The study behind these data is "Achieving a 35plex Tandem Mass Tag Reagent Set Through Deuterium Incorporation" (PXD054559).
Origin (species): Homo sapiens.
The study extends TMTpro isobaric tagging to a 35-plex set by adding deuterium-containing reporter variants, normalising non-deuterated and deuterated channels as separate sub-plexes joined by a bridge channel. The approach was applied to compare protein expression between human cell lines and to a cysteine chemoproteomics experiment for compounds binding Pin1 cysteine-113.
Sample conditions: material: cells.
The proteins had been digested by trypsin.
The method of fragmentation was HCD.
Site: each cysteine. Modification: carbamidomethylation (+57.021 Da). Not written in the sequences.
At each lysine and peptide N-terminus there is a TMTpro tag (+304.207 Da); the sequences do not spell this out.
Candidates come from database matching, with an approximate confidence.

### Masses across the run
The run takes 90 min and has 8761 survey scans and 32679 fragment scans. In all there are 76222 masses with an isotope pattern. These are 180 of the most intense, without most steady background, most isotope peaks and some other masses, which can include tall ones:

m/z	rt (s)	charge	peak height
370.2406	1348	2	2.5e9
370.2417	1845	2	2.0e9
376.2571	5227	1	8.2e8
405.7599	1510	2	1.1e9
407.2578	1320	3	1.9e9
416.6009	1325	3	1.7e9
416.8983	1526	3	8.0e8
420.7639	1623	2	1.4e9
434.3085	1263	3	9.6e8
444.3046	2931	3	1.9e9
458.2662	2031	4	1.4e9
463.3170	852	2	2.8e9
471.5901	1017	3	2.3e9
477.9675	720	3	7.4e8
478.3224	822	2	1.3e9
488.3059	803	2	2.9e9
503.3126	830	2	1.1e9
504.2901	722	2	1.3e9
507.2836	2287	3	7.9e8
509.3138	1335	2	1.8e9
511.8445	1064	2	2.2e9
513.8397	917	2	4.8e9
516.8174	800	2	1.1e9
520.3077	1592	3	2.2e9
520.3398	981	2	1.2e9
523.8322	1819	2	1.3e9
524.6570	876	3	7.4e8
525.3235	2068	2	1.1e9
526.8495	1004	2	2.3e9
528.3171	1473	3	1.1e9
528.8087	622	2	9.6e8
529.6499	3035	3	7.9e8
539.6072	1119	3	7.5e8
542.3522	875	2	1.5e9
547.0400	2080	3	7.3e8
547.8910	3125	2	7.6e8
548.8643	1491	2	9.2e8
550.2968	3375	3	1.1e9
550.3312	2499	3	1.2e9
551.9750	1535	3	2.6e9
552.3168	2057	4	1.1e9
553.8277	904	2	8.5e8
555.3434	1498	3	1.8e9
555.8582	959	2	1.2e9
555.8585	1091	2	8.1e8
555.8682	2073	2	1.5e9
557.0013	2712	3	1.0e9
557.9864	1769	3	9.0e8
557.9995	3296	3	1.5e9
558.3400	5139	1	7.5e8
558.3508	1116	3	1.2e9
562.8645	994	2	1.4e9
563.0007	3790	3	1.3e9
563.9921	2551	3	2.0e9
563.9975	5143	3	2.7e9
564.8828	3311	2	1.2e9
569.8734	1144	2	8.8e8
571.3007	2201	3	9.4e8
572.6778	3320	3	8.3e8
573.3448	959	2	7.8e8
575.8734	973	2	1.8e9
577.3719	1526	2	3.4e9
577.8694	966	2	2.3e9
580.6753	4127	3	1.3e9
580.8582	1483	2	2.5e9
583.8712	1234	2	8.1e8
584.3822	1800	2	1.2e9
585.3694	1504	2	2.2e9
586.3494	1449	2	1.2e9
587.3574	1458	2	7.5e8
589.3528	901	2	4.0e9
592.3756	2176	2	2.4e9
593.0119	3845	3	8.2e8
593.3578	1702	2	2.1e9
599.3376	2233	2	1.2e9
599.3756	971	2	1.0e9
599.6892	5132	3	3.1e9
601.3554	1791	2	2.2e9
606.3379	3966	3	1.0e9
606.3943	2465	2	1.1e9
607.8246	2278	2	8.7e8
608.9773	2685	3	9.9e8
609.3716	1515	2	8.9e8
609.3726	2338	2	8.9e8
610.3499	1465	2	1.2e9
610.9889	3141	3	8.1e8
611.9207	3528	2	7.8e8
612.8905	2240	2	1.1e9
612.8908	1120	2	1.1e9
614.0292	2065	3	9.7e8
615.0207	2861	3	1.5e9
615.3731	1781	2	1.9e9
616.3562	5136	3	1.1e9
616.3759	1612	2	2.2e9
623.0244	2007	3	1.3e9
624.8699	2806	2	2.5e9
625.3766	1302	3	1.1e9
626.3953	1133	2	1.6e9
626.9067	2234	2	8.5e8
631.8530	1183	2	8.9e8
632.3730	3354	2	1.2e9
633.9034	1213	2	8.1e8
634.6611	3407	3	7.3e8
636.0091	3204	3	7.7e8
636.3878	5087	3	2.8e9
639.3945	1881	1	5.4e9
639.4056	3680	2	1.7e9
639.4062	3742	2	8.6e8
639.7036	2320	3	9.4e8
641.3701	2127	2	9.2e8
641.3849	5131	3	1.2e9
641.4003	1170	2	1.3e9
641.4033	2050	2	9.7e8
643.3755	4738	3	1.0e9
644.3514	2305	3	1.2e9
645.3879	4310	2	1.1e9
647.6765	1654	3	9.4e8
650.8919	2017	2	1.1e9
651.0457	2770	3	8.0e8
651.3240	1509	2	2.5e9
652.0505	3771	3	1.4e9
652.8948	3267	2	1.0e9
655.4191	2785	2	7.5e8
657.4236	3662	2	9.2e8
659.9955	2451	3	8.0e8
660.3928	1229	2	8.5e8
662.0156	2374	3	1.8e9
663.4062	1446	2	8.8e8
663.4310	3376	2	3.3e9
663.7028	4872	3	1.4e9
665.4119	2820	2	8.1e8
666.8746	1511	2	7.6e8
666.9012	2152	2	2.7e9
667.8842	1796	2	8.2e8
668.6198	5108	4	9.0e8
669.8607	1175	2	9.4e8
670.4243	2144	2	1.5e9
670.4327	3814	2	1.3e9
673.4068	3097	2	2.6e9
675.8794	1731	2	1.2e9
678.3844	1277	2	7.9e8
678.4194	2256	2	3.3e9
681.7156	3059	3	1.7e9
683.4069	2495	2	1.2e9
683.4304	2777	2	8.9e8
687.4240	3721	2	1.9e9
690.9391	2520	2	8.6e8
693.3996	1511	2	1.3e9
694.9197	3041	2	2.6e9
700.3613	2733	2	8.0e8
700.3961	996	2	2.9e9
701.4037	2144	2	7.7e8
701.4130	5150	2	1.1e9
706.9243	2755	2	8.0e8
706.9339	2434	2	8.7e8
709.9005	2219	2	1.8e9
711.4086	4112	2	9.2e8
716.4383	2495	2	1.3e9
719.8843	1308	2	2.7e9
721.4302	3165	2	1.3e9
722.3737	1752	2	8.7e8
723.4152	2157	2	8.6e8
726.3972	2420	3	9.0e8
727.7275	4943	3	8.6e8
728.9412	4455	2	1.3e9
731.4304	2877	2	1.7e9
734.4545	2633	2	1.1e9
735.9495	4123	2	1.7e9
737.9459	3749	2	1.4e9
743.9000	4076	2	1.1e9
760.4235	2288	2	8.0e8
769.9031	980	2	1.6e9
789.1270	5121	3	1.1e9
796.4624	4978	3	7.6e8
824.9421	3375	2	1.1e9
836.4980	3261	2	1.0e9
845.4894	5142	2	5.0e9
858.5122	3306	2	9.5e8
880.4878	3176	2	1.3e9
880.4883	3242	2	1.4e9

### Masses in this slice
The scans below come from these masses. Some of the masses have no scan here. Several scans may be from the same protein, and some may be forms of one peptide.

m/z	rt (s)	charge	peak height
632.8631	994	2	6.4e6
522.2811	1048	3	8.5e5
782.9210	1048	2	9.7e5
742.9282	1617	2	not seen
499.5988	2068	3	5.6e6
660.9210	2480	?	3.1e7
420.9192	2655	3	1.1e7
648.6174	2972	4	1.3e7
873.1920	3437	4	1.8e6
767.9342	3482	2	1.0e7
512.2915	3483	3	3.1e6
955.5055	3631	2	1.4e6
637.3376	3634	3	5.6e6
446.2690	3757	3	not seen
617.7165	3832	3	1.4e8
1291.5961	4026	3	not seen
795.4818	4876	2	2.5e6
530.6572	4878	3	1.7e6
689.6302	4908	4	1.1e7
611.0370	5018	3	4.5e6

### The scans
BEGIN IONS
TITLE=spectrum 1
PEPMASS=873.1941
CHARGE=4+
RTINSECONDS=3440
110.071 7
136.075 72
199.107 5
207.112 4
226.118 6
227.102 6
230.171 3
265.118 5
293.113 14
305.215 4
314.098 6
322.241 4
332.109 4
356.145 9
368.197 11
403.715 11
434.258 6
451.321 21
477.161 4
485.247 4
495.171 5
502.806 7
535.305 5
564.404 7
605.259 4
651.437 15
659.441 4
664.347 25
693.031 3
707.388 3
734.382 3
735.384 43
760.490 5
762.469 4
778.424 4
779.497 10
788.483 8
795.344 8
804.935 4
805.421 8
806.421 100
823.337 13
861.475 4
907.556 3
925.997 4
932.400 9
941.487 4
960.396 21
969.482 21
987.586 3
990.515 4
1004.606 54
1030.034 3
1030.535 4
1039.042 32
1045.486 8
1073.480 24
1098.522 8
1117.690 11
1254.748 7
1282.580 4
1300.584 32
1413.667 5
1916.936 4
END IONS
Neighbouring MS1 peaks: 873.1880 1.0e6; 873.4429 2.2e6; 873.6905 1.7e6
Plausible peptides:
  ETEAAYESDIPEELCGHHLPQQSLK | 0.99
Protein: DIS3-like exonuclease 2 (DIS3L2, Q8IYB7)
Assignments:
110.071  immonium H
136.075  immonium Y
199.107  int(PE-28)
226.118  int(PQ)
227.102  int(PE)
265.118  int(YE-28)
293.113  int(YE)
305.215  whole tag
314.098  int(ESD-18)
332.109  int(ESD)
356.145  int(PEE)
434.258  b1
451.321  y1
495.171  int(YESD)
502.806  y6^2+
535.305  b2
564.404  y2
651.437  y3
664.347  b3
693.031  y15^3+
707.388  a4
735.384  b4
762.469  y4-17
778.424  a5
779.497  y4
804.935  y11^2+
806.421  b5
861.475  y12^2+
907.556  y5
925.997  y13^2+
941.487  a6
969.482  b6
987.586  y6-17
990.515  y14^2+
1004.606  y6
1030.034  y15-18^2+
1030.535  y15-17^2+
1039.042  y15^2+
1098.522  b7
1117.690  y7
1254.748  y8
1282.580  b9-18
1300.584  b9
1413.667  b10

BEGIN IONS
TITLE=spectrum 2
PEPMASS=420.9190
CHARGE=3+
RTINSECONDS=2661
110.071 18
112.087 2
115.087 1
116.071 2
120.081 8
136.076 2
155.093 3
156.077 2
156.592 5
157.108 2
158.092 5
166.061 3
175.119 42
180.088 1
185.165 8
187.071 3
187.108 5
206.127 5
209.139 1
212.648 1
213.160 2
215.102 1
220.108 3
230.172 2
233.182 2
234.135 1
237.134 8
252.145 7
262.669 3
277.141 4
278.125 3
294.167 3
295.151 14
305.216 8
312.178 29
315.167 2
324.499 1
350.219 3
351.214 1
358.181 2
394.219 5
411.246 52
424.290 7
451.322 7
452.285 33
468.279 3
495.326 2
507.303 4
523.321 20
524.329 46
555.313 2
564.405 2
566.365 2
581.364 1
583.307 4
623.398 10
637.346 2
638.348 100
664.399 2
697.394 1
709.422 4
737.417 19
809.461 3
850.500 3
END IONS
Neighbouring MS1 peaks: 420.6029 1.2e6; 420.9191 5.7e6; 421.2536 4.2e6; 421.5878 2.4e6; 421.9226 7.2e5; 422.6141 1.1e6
Plausible peptides:
  FADVLVHR | 0.99
Protein: DIS3-like exonuclease 2 (DIS3L2, Q8IYB7)
Assignments:
110.071  immonium H
112.087  immonium R-17
120.081  immonium F
156.592  y2^2+
157.108  y1-18
158.092  y1-17
175.119  y1
185.165  int(VL-28)
187.071  int(AD)
187.108  int(DV-28)
206.127  y3^2+
209.139  int(VH-28)
213.160  int(VL)
215.102  int(DV)
237.134  int(VH)
262.669  y4^2+
294.167  y2-18
295.151  y2-17
305.216  whole tag
312.178  y2
350.219  int(LVH)
394.219  y3-17
411.246  y3
424.290  a1
452.285  b1
495.326  a2
507.303  y4-17
523.321  b2
524.329  y4
623.398  y5
638.348  b3
709.422  a4
737.417  b4
809.461  y7
850.500  b5

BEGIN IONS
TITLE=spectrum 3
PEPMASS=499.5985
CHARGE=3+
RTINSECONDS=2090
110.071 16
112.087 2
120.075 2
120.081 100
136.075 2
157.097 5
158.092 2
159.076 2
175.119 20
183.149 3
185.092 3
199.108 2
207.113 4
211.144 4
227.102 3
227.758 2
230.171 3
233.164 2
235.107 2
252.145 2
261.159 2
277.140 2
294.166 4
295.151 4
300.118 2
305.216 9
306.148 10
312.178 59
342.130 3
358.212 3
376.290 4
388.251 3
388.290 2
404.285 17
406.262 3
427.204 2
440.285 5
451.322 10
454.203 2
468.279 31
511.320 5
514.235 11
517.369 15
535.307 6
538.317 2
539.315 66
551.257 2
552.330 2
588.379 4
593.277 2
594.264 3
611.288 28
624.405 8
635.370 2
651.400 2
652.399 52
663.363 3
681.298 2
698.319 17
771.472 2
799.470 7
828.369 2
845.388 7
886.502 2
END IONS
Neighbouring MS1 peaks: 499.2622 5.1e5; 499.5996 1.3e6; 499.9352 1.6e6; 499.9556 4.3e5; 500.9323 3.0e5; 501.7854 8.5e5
Plausible peptides:
  YALFSPSDHR | 0.99
Protein: DIS3-like exonuclease 2 (DIS3L2, Q8IYB7)
Assignments:
110.071  immonium H
112.087  immonium R-17
120.081  immonium F
136.075  immonium Y
157.097  int(SP-28)
158.092  y1-17
175.119  y1
185.092  int(SP)
207.113  int(FS-28)
233.164  int(LF-28)
235.107  int(FS)
261.159  int(LF)
294.166  y2-18
295.151  y2-17
300.118  int(PSD)
305.216  whole tag
306.148  y5^2+
312.178  y2
427.204  y3
440.285  a1
468.279  b1
511.320  a2
514.235  y4
539.315  b2
593.277  y5-18
594.264  y5-17
611.288  y5
624.405  a3
652.399  b3
681.298  y6-17
698.319  y6
771.472  a4
799.470  b4
828.369  y7-17
845.388  y7
886.502  b5

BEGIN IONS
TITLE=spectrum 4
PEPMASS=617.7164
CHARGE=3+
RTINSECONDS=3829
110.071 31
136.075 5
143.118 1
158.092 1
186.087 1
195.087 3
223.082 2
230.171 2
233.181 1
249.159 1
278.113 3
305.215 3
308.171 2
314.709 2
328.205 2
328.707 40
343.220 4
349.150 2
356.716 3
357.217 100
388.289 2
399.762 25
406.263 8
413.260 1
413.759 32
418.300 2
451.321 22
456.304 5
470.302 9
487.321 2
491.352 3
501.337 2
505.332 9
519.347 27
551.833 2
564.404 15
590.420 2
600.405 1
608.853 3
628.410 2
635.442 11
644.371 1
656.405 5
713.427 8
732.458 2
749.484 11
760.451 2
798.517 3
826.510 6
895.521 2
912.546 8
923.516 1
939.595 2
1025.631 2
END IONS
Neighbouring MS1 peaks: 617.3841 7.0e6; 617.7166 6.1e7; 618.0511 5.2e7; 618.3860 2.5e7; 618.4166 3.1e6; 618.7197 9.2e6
Plausible peptides:
  TIHGLIYNALK | 0.99
Protein: Serine/threonine-protein phosphatase 2A 56 kDa regulatory subunit gamma isoform (PPP2R5C, Q13362) (or a close relative)
Assignments:
110.071  immonium H
136.075  immonium Y
158.092  int(NA-28)
186.087  int(NA)
195.087  int(HG)
278.113  int(YN)
305.215  whole tag
308.171  int(IHG)
328.707  b3^2+
349.150  int(YNA)
357.217  b4^2+
406.263  b1
413.759  b5^2+
451.321  y1
470.302  b6^2+
491.352  a2
501.337  b2-18
519.347  b2
551.833  b7^2+
564.404  y2
608.853  b8^2+
628.410  a3
635.442  y3
644.371  b9^2+
656.405  b3
713.427  b4
732.458  y4-17
749.484  y4
798.517  a5
826.510  b5
895.521  y5-17
912.546  y5
939.595  b6
1025.631  y6

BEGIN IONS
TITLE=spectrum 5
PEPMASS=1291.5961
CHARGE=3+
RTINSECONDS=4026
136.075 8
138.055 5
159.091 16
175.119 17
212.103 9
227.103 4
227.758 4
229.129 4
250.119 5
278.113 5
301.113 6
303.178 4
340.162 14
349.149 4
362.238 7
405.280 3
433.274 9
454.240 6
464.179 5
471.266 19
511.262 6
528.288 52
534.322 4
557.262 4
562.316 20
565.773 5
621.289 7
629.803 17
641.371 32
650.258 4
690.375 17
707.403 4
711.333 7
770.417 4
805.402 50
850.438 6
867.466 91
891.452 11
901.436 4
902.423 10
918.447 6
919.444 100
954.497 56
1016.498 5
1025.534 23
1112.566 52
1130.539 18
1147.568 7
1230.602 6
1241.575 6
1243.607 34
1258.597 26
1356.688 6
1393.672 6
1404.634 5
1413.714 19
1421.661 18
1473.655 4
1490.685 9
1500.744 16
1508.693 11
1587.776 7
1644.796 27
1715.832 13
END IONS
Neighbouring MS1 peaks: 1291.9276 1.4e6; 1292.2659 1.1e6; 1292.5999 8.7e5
Plausible peptides:
  GAEQDNPNQYSWGENYAGSSGLMSASPELGPAQR | 0.99
Protein: 4'-phosphopantetheine phosphatase (PANK4, Q9NVE7)
Assignments:
136.075  immonium Y
159.091  immonium W
175.119  y1
212.103  int(NP)
227.103  int(PE)
250.119  int(NY-28)
278.113  int(NY)
301.113  int(GEN)
303.178  y2
340.162  int(PNQ)
349.149  int(NYA)
362.238  b1
405.280  a2
433.274  b2
454.240  y4-17
464.179  int(GENY)
471.266  y4
511.262  y5-17
528.288  y5
534.322  a3
562.316  b3
641.371  y6
690.375  b4
770.417  y7
805.402  b5
850.438  y8-17
867.466  y8
891.452  a6
901.436  b6-18
902.423  b6-17
919.444  b6
954.497  y9
1016.498  b7
1025.534  y10
1112.566  y11
1130.539  b8
1230.602  a9
1241.575  b9-17
1243.607  y12
1258.597  b9
1356.688  y13
1393.672  a10
1404.634  b10-17
1413.714  y14
1421.661  b10
1490.685  b11-18
1500.744  y15
1508.693  b11
1587.776  y16
1644.796  y17
1715.832  y18

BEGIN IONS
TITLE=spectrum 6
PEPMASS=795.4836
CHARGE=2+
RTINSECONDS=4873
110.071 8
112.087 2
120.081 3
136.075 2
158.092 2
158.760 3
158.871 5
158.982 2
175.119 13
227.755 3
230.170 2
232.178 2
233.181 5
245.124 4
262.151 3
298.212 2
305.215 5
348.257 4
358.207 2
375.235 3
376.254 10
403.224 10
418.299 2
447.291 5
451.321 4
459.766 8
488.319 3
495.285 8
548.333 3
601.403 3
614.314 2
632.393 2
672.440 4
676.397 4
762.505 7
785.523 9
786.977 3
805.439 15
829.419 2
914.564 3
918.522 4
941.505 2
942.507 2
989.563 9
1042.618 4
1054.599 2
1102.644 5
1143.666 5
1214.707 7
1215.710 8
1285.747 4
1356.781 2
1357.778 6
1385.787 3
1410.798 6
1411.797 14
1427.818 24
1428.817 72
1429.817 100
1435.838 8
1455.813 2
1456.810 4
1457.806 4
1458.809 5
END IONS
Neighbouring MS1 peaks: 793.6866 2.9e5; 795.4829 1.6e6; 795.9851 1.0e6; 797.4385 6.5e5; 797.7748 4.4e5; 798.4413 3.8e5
Plausible peptides:
  AATQELALLISR | 0.99
Protein: Envoplakin (EVPL, Q92817)
Assignments:
112.087  immonium R-17
158.092  y1-17
175.119  y1
245.124  y2-17
262.151  y2
298.212  int(LAL)
305.215  whole tag
348.257  a1
358.207  y3-17
375.235  y3
376.254  b1
447.291  b2
488.319  y4
548.333  b3
601.403  y5
672.440  y6
676.397  b4
785.523  y7
786.977  precursor-17^2+
805.439  b5
914.564  y8
918.522  b6
989.563  b7
1042.618  y9
1102.644  b8
1143.666  y10
1214.707  y11
1215.710  b9

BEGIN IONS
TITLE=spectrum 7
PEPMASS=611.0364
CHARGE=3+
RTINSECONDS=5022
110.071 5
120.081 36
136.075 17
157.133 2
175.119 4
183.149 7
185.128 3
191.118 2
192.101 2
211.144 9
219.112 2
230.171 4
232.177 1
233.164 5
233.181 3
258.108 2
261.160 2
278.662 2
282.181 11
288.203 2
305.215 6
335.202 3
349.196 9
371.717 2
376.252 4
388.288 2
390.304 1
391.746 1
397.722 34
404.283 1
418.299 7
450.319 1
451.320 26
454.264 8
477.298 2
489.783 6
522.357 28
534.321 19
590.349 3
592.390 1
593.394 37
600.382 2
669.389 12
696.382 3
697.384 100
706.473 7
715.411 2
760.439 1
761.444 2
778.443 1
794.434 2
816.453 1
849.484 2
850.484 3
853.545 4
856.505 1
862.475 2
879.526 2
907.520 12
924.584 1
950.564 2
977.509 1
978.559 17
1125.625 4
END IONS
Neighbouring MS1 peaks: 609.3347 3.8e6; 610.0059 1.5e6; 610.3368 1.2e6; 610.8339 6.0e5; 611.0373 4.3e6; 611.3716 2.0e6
Plausible peptides:
  ATGYPLAFIAAK | 0.99
Protein: Carbamoyl-phosphate synthase [ammonia], mitochondrial (CPS1, P31327)
Assignments:
120.081  immonium F
136.075  immonium Y
157.133  int(LA-28)
183.149  int(PL-28)
185.128  int(LA)
191.118  int(AF-28)
211.144  int(PL)
219.112  int(AF)
233.164  int(FI-28)
261.160  int(FI)
282.181  int(PLA)
305.215  whole tag
376.252  b1
451.320  y1
477.298  b2
522.357  y2
534.321  b3
593.394  y3
669.389  y10-17^2+
697.384  b4
706.473  y4
794.434  b5
853.545  y5
879.526  a6
907.520  b6
924.584  y6
950.564  a7
978.559  b7
1125.625  b8

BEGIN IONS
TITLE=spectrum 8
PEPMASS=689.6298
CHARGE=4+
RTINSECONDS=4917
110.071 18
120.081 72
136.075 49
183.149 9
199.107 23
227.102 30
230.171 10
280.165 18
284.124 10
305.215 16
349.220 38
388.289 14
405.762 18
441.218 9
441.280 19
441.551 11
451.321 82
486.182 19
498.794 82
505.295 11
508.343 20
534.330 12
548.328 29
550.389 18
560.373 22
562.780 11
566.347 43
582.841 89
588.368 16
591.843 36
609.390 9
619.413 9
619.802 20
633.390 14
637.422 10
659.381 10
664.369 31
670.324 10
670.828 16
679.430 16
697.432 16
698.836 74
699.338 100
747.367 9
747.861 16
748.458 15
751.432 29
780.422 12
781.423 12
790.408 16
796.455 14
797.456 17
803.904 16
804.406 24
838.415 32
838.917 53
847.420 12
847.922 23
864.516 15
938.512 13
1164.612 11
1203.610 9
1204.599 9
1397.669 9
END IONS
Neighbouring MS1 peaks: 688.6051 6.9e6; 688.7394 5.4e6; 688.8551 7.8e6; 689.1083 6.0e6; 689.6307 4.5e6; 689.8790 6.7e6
Plausible peptides:
  VGVHIADVSYFVPEGSDLDK | 0.90
Protein: DIS3-like exonuclease 2 (DIS3L2, Q8IYB7)
Assignments:
110.071  immonium H
120.081  immonium F
136.075  immonium Y
199.107  int(PE-28)
227.102  int(PE)
284.124  int(PEG)
305.215  whole tag
349.220  b4^2+
405.762  b5^2+
441.280  b6^2+
451.321  y1
486.182  int(PEGSD)
498.794  b7^2+
548.328  b8^2+
560.373  b3
566.347  y2
582.841  b9-18^2+
591.843  b9^2+
664.369  b10-18^2+
679.430  y3
697.432  b4
938.512  y6
1164.612  y8

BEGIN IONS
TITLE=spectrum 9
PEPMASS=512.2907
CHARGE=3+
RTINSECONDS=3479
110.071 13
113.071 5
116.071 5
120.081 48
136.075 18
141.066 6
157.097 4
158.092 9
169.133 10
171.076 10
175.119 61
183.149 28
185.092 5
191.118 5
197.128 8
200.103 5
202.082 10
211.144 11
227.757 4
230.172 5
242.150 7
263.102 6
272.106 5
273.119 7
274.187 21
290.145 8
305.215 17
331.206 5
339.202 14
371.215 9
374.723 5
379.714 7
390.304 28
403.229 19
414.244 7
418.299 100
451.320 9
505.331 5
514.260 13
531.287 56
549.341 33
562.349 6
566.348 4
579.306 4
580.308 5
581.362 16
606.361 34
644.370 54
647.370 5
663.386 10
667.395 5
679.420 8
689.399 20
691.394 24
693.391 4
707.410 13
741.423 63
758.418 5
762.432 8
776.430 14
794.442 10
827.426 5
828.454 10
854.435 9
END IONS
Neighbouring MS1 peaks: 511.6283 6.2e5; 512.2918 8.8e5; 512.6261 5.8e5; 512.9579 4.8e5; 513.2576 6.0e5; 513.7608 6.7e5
Plausible peptides:
  IMGTSPLQIDR | 0.99
Protein: Carbamoyl-phosphate synthase [ammonia], mitochondrial (CPS1, P31327)
Assignments:
157.097  int(SP-28)
158.092  y1-17
175.119  y1
183.149  int(PL-28)
185.092  int(SP)
211.144  int(PL)
242.150  int(LQ)
273.119  y2-17
290.145  y2
305.215  whole tag
339.202  int(PLQ)
371.215  y6^2+
390.304  a1
403.229  y3
418.299  b1
514.260  y4-17
531.287  y4
549.341  b2
606.361  b3
644.370  y5
689.399  b4-18
707.410  b4
741.423  y6
776.430  b5-18
794.442  b5
828.454  y7

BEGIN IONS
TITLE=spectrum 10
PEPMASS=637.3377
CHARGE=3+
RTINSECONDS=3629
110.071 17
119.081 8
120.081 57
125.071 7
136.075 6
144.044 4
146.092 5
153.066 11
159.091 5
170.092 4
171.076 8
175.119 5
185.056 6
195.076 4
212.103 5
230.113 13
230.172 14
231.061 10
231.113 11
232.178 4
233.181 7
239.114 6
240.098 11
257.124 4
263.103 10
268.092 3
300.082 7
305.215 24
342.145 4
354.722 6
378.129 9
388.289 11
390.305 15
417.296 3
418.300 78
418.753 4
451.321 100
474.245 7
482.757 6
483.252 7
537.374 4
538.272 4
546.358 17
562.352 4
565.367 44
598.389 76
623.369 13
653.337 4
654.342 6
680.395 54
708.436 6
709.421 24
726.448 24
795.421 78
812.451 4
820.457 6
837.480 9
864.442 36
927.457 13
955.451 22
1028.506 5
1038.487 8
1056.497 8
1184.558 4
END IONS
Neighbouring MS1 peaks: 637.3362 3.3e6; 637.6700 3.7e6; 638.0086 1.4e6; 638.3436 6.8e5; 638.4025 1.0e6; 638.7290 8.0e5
Plausible peptides:
  LFDDCTQQFK | 0.99
Protein: Serine/threonine-protein phosphatase 2A 56 kDa regulatory subunit gamma isoform (PPP2R5C, Q13362)
Assignments:
120.081  immonium F
212.103  int(TQ-18)
230.113  int(TQ)
231.061  int(DD)
257.124  int(QQ)
263.103  int(FD)
305.215  whole tag
378.129  int(FDD)
390.305  a1
418.300  b1
451.321  y1
537.374  a2
565.367  b2
598.389  y2
680.395  b3
708.436  y3-18
709.421  y3-17
726.448  y3
795.421  b4
837.480  y4-17
927.457  a5
955.451  b5
1028.506  a6
1038.487  b6-18
1056.497  b6
1184.558  b7

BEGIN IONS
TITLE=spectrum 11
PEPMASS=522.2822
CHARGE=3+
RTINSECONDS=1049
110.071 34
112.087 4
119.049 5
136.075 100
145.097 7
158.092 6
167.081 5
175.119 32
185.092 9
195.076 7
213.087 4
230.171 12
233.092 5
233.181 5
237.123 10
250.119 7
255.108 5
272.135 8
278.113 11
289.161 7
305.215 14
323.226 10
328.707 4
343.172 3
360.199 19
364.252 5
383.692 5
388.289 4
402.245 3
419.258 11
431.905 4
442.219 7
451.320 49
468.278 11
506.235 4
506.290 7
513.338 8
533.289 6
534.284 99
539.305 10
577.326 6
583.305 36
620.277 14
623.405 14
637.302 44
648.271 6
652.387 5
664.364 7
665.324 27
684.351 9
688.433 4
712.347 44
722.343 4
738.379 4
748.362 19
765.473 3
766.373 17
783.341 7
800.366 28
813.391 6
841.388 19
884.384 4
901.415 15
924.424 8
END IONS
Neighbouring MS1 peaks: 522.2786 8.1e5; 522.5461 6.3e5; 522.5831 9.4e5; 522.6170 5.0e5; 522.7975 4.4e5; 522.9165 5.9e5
Plausible peptides:
  YDEETTAK | 0.98
Protein: Homeobox protein cut-like 1 (CUX1, P39880)
Assignments:
136.075  immonium Y
305.215  whole tag
451.320  y1
468.278  b1
583.305  b2
623.405  y3
684.351  a3
712.347  b3
813.391  a4
841.388  b4
924.424  b5-18

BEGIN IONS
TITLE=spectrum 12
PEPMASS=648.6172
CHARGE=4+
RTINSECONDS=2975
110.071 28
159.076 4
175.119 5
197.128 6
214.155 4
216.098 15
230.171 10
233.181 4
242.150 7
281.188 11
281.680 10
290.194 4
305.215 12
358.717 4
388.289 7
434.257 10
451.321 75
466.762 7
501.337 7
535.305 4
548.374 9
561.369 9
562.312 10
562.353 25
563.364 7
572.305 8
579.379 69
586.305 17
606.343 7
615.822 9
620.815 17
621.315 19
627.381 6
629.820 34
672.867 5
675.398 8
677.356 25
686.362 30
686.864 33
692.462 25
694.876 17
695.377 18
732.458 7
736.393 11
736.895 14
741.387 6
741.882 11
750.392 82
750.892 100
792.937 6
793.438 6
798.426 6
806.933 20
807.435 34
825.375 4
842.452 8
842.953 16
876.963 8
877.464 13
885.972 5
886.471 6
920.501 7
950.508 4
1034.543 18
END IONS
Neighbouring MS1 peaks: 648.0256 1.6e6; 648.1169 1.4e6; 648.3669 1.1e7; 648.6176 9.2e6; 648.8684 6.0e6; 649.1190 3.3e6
Plausible peptides:
  EQLSSANHSLQLASQIQK at M+1 | 0.99
Protein: Homeobox protein cut-like 1 (CUX1, P39880)
Assignments:
110.071  immonium H
159.076  int(SA)
214.155  int(QL-28)
216.098  int(SQ)
242.150  int(QL)
281.680  y2-17^2+
290.194  y2^2+
305.215  whole tag
434.257  b1
451.321  y1
561.369  y2-18
562.312  b2
562.353  y2-17
579.379  y2
586.305  b8^2+
620.815  b9-18^2+
621.315  b9-18^2+ 13C
629.820  b9^2+
675.398  b3
677.356  b10-18^2+
686.362  b10^2+
686.864  b10^2+ 13C
692.462  y3
741.387  b11-18^2+
741.882  b11-17^2+
750.392  b11^2+
750.892  b11^2+ 13C
798.426  b12-17^2+
806.933  b12^2+
807.435  b12^2+ 13C
842.452  b13^2+
842.953  b13^2+ 13C
876.963  b14-18^2+
877.464  b14-18^2+ 13C
885.972  b14^2+
886.471  b14^2+ 13C
920.501  b6
1034.543  b7

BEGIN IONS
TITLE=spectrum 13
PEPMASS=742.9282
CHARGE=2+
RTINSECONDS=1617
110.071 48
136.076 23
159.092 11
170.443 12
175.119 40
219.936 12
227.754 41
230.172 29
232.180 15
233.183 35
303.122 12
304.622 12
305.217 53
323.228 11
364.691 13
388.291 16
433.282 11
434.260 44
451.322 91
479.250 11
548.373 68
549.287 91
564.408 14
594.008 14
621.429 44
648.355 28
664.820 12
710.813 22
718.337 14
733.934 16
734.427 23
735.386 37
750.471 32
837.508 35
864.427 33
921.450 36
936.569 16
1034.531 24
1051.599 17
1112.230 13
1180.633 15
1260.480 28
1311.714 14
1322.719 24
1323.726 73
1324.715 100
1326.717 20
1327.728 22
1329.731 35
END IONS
Plausible peptides:
  EDVSEGLK | 0.99
Protein: DIS3-like exonuclease 2 (DIS3L2, Q8IYB7)
Assignments:
305.217  whole tag
434.260  b1
451.322  y1
549.287  b2
564.408  y2
621.429  y3
648.355  b3
733.934  precursor-18^2+
734.427  precursor-17^2+
735.386  b4
750.471  y4
837.508  y5
864.427  b5
921.450  b6
936.569  y6
1034.531  b7
1051.599  y7

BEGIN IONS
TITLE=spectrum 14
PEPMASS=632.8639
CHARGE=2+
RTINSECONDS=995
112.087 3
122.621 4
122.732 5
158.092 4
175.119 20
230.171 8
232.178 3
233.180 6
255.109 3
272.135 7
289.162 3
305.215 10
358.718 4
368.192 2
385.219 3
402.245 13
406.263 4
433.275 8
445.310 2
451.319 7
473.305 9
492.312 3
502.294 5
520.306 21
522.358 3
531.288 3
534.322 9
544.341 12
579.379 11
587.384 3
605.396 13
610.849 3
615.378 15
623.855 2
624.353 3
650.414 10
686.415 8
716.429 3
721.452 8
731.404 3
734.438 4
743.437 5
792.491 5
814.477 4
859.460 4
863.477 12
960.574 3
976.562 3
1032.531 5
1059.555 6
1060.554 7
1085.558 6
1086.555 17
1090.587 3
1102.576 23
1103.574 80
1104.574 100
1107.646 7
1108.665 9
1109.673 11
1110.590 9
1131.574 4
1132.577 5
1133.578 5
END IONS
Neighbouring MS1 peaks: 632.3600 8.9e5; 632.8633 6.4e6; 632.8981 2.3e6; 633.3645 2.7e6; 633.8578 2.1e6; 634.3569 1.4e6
Plausible peptides:
  TQVTELNR | 0.99
Protein: Envoplakin (EVPL, Q92817)
Assignments:
112.087  immonium R-17
158.092  y1-17
175.119  y1
272.135  y2-17
289.162  y2
305.215  whole tag
385.219  y3-17
402.245  y3
406.263  b1
531.288  y4
534.322  b2
605.396  a3
615.378  b3-18
623.855  precursor-18^2+
624.353  precursor-17^2+
716.429  b4-18
731.404  y6
734.438  b4
859.460  y7
863.477  b5
976.562  b6
Probably mixed in: APAAAGAK (2+, m/z 632.90): y1 451.319, b2 473.305, y2 522.358, b3 544.341, y3 579.379, y4 650.414, b5 686.415, y5 721.452, b6 743.437, y6 792.491, b7 814.477

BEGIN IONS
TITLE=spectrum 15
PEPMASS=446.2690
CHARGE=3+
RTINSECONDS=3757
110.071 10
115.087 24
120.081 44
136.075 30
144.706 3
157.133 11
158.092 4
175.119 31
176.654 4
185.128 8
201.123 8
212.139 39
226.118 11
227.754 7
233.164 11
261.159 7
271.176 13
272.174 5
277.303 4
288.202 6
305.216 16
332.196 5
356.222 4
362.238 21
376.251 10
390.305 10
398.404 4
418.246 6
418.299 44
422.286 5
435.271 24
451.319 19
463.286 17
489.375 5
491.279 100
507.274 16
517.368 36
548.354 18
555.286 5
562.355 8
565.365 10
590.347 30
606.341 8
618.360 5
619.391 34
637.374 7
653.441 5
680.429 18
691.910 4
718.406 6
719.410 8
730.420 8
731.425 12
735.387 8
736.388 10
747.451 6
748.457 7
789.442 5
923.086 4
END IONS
Plausible peptides:
  GEVQALFLR | 0.99
Protein: 4'-phosphopantetheine phosphatase (PANK4, Q9NVE7)
Assignments:
120.081  immonium F
157.133  int(AL-28)
158.092  y1-17
175.119  y1
185.128  int(AL)
233.164  int(LF-28)
261.159  int(LF)
271.176  y2-17
288.202  y2
305.216  whole tag
332.196  int(ALF)
362.238  b1
418.246  y3-17
435.271  y3
463.286  a2
491.279  b2
548.354  y4
562.355  a3
590.347  b3
619.391  y5
718.406  b4
730.420  y6-17
747.451  y6
789.442  b5

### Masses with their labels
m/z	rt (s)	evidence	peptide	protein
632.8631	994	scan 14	TQVTELNR	EVPL
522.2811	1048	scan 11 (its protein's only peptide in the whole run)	YDEETTAK	CUX1 (rests on one peptide)
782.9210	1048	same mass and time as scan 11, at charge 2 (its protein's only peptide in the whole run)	YDEETTAK	CUX1 (rests on one peptide)
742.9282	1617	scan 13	EDVSEGLK	DIS3L2
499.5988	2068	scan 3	YALFSPSDHR	DIS3L2
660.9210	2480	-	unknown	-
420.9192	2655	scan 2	FADVLVHR	DIS3L2
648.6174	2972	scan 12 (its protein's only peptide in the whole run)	EQLSSANHSLQLASQIQK at M+1	CUX1 (rests on one peptide)
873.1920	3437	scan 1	ETEAAYESDIPEELCGHHLPQQSLK	DIS3L2
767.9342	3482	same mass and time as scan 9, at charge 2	IMGTSPLQIDR	CPS1
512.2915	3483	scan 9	IMGTSPLQIDR	CPS1
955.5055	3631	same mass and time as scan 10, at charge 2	LFDDCTQQFK	PPP2R5C
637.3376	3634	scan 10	LFDDCTQQFK	PPP2R5C
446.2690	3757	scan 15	GEVQALFLR	PANK4
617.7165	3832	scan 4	TIHGLIYNALK	PPP2R5C (or a close relative)
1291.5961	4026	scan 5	GAEQDNPNQYSWGENYAGSSGLMSASPELGPAQR	PANK4
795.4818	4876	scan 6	AATQELALLISR	EVPL
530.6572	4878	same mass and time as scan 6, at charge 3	AATQELALLISR	EVPL
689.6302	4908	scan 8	VGVHIADVSYFVPEGSDLDK	DIS3L2
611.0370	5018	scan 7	ATGYPLAFIAAK	CPS1

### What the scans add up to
- Scans 1, 2, 3, 8 and 13: 5 peptides of DIS3-like exonuclease 2 (DIS3L2, Q8IYB7). These scans cover residues 57-64, 132-156, 265-274, 406-425 and 706-713 of its 885 residues.
- Scans 4 and 10: 2 peptides of Serine/threonine-protein phosphatase 2A 56 kDa regulatory subunit gamma isoform (PPP2R5C, Q13362). These scans cover residues 385-395 and 404-413 of its 524 residues. 1 of the peptides could also come from a close relative.
- Scans 5 and 15: 2 peptides of 4'-phosphopantetheine phosphatase (PANK4, Q9NVE7). These scans cover residues 346-354 and 368-401 of its 773 residues.
- Scans 6 and 14: 2 peptides of Envoplakin (EVPL, Q92817). These scans cover residues 34-45 and 1490-1497 of its 2033 residues.
- Scans 7 and 9: 2 peptides of Carbamoyl-phosphate synthase [ammonia], mitochondrial (CPS1, P31327). These scans cover residues 729-740 and 1075-1085 of its 1500 residues.
- Scans 11 and 12: 2 peptides of Homeobox protein cut-like 1 (CUX1, P39880). These scans cover residues 218-225 and 255-272 of its 1505 residues.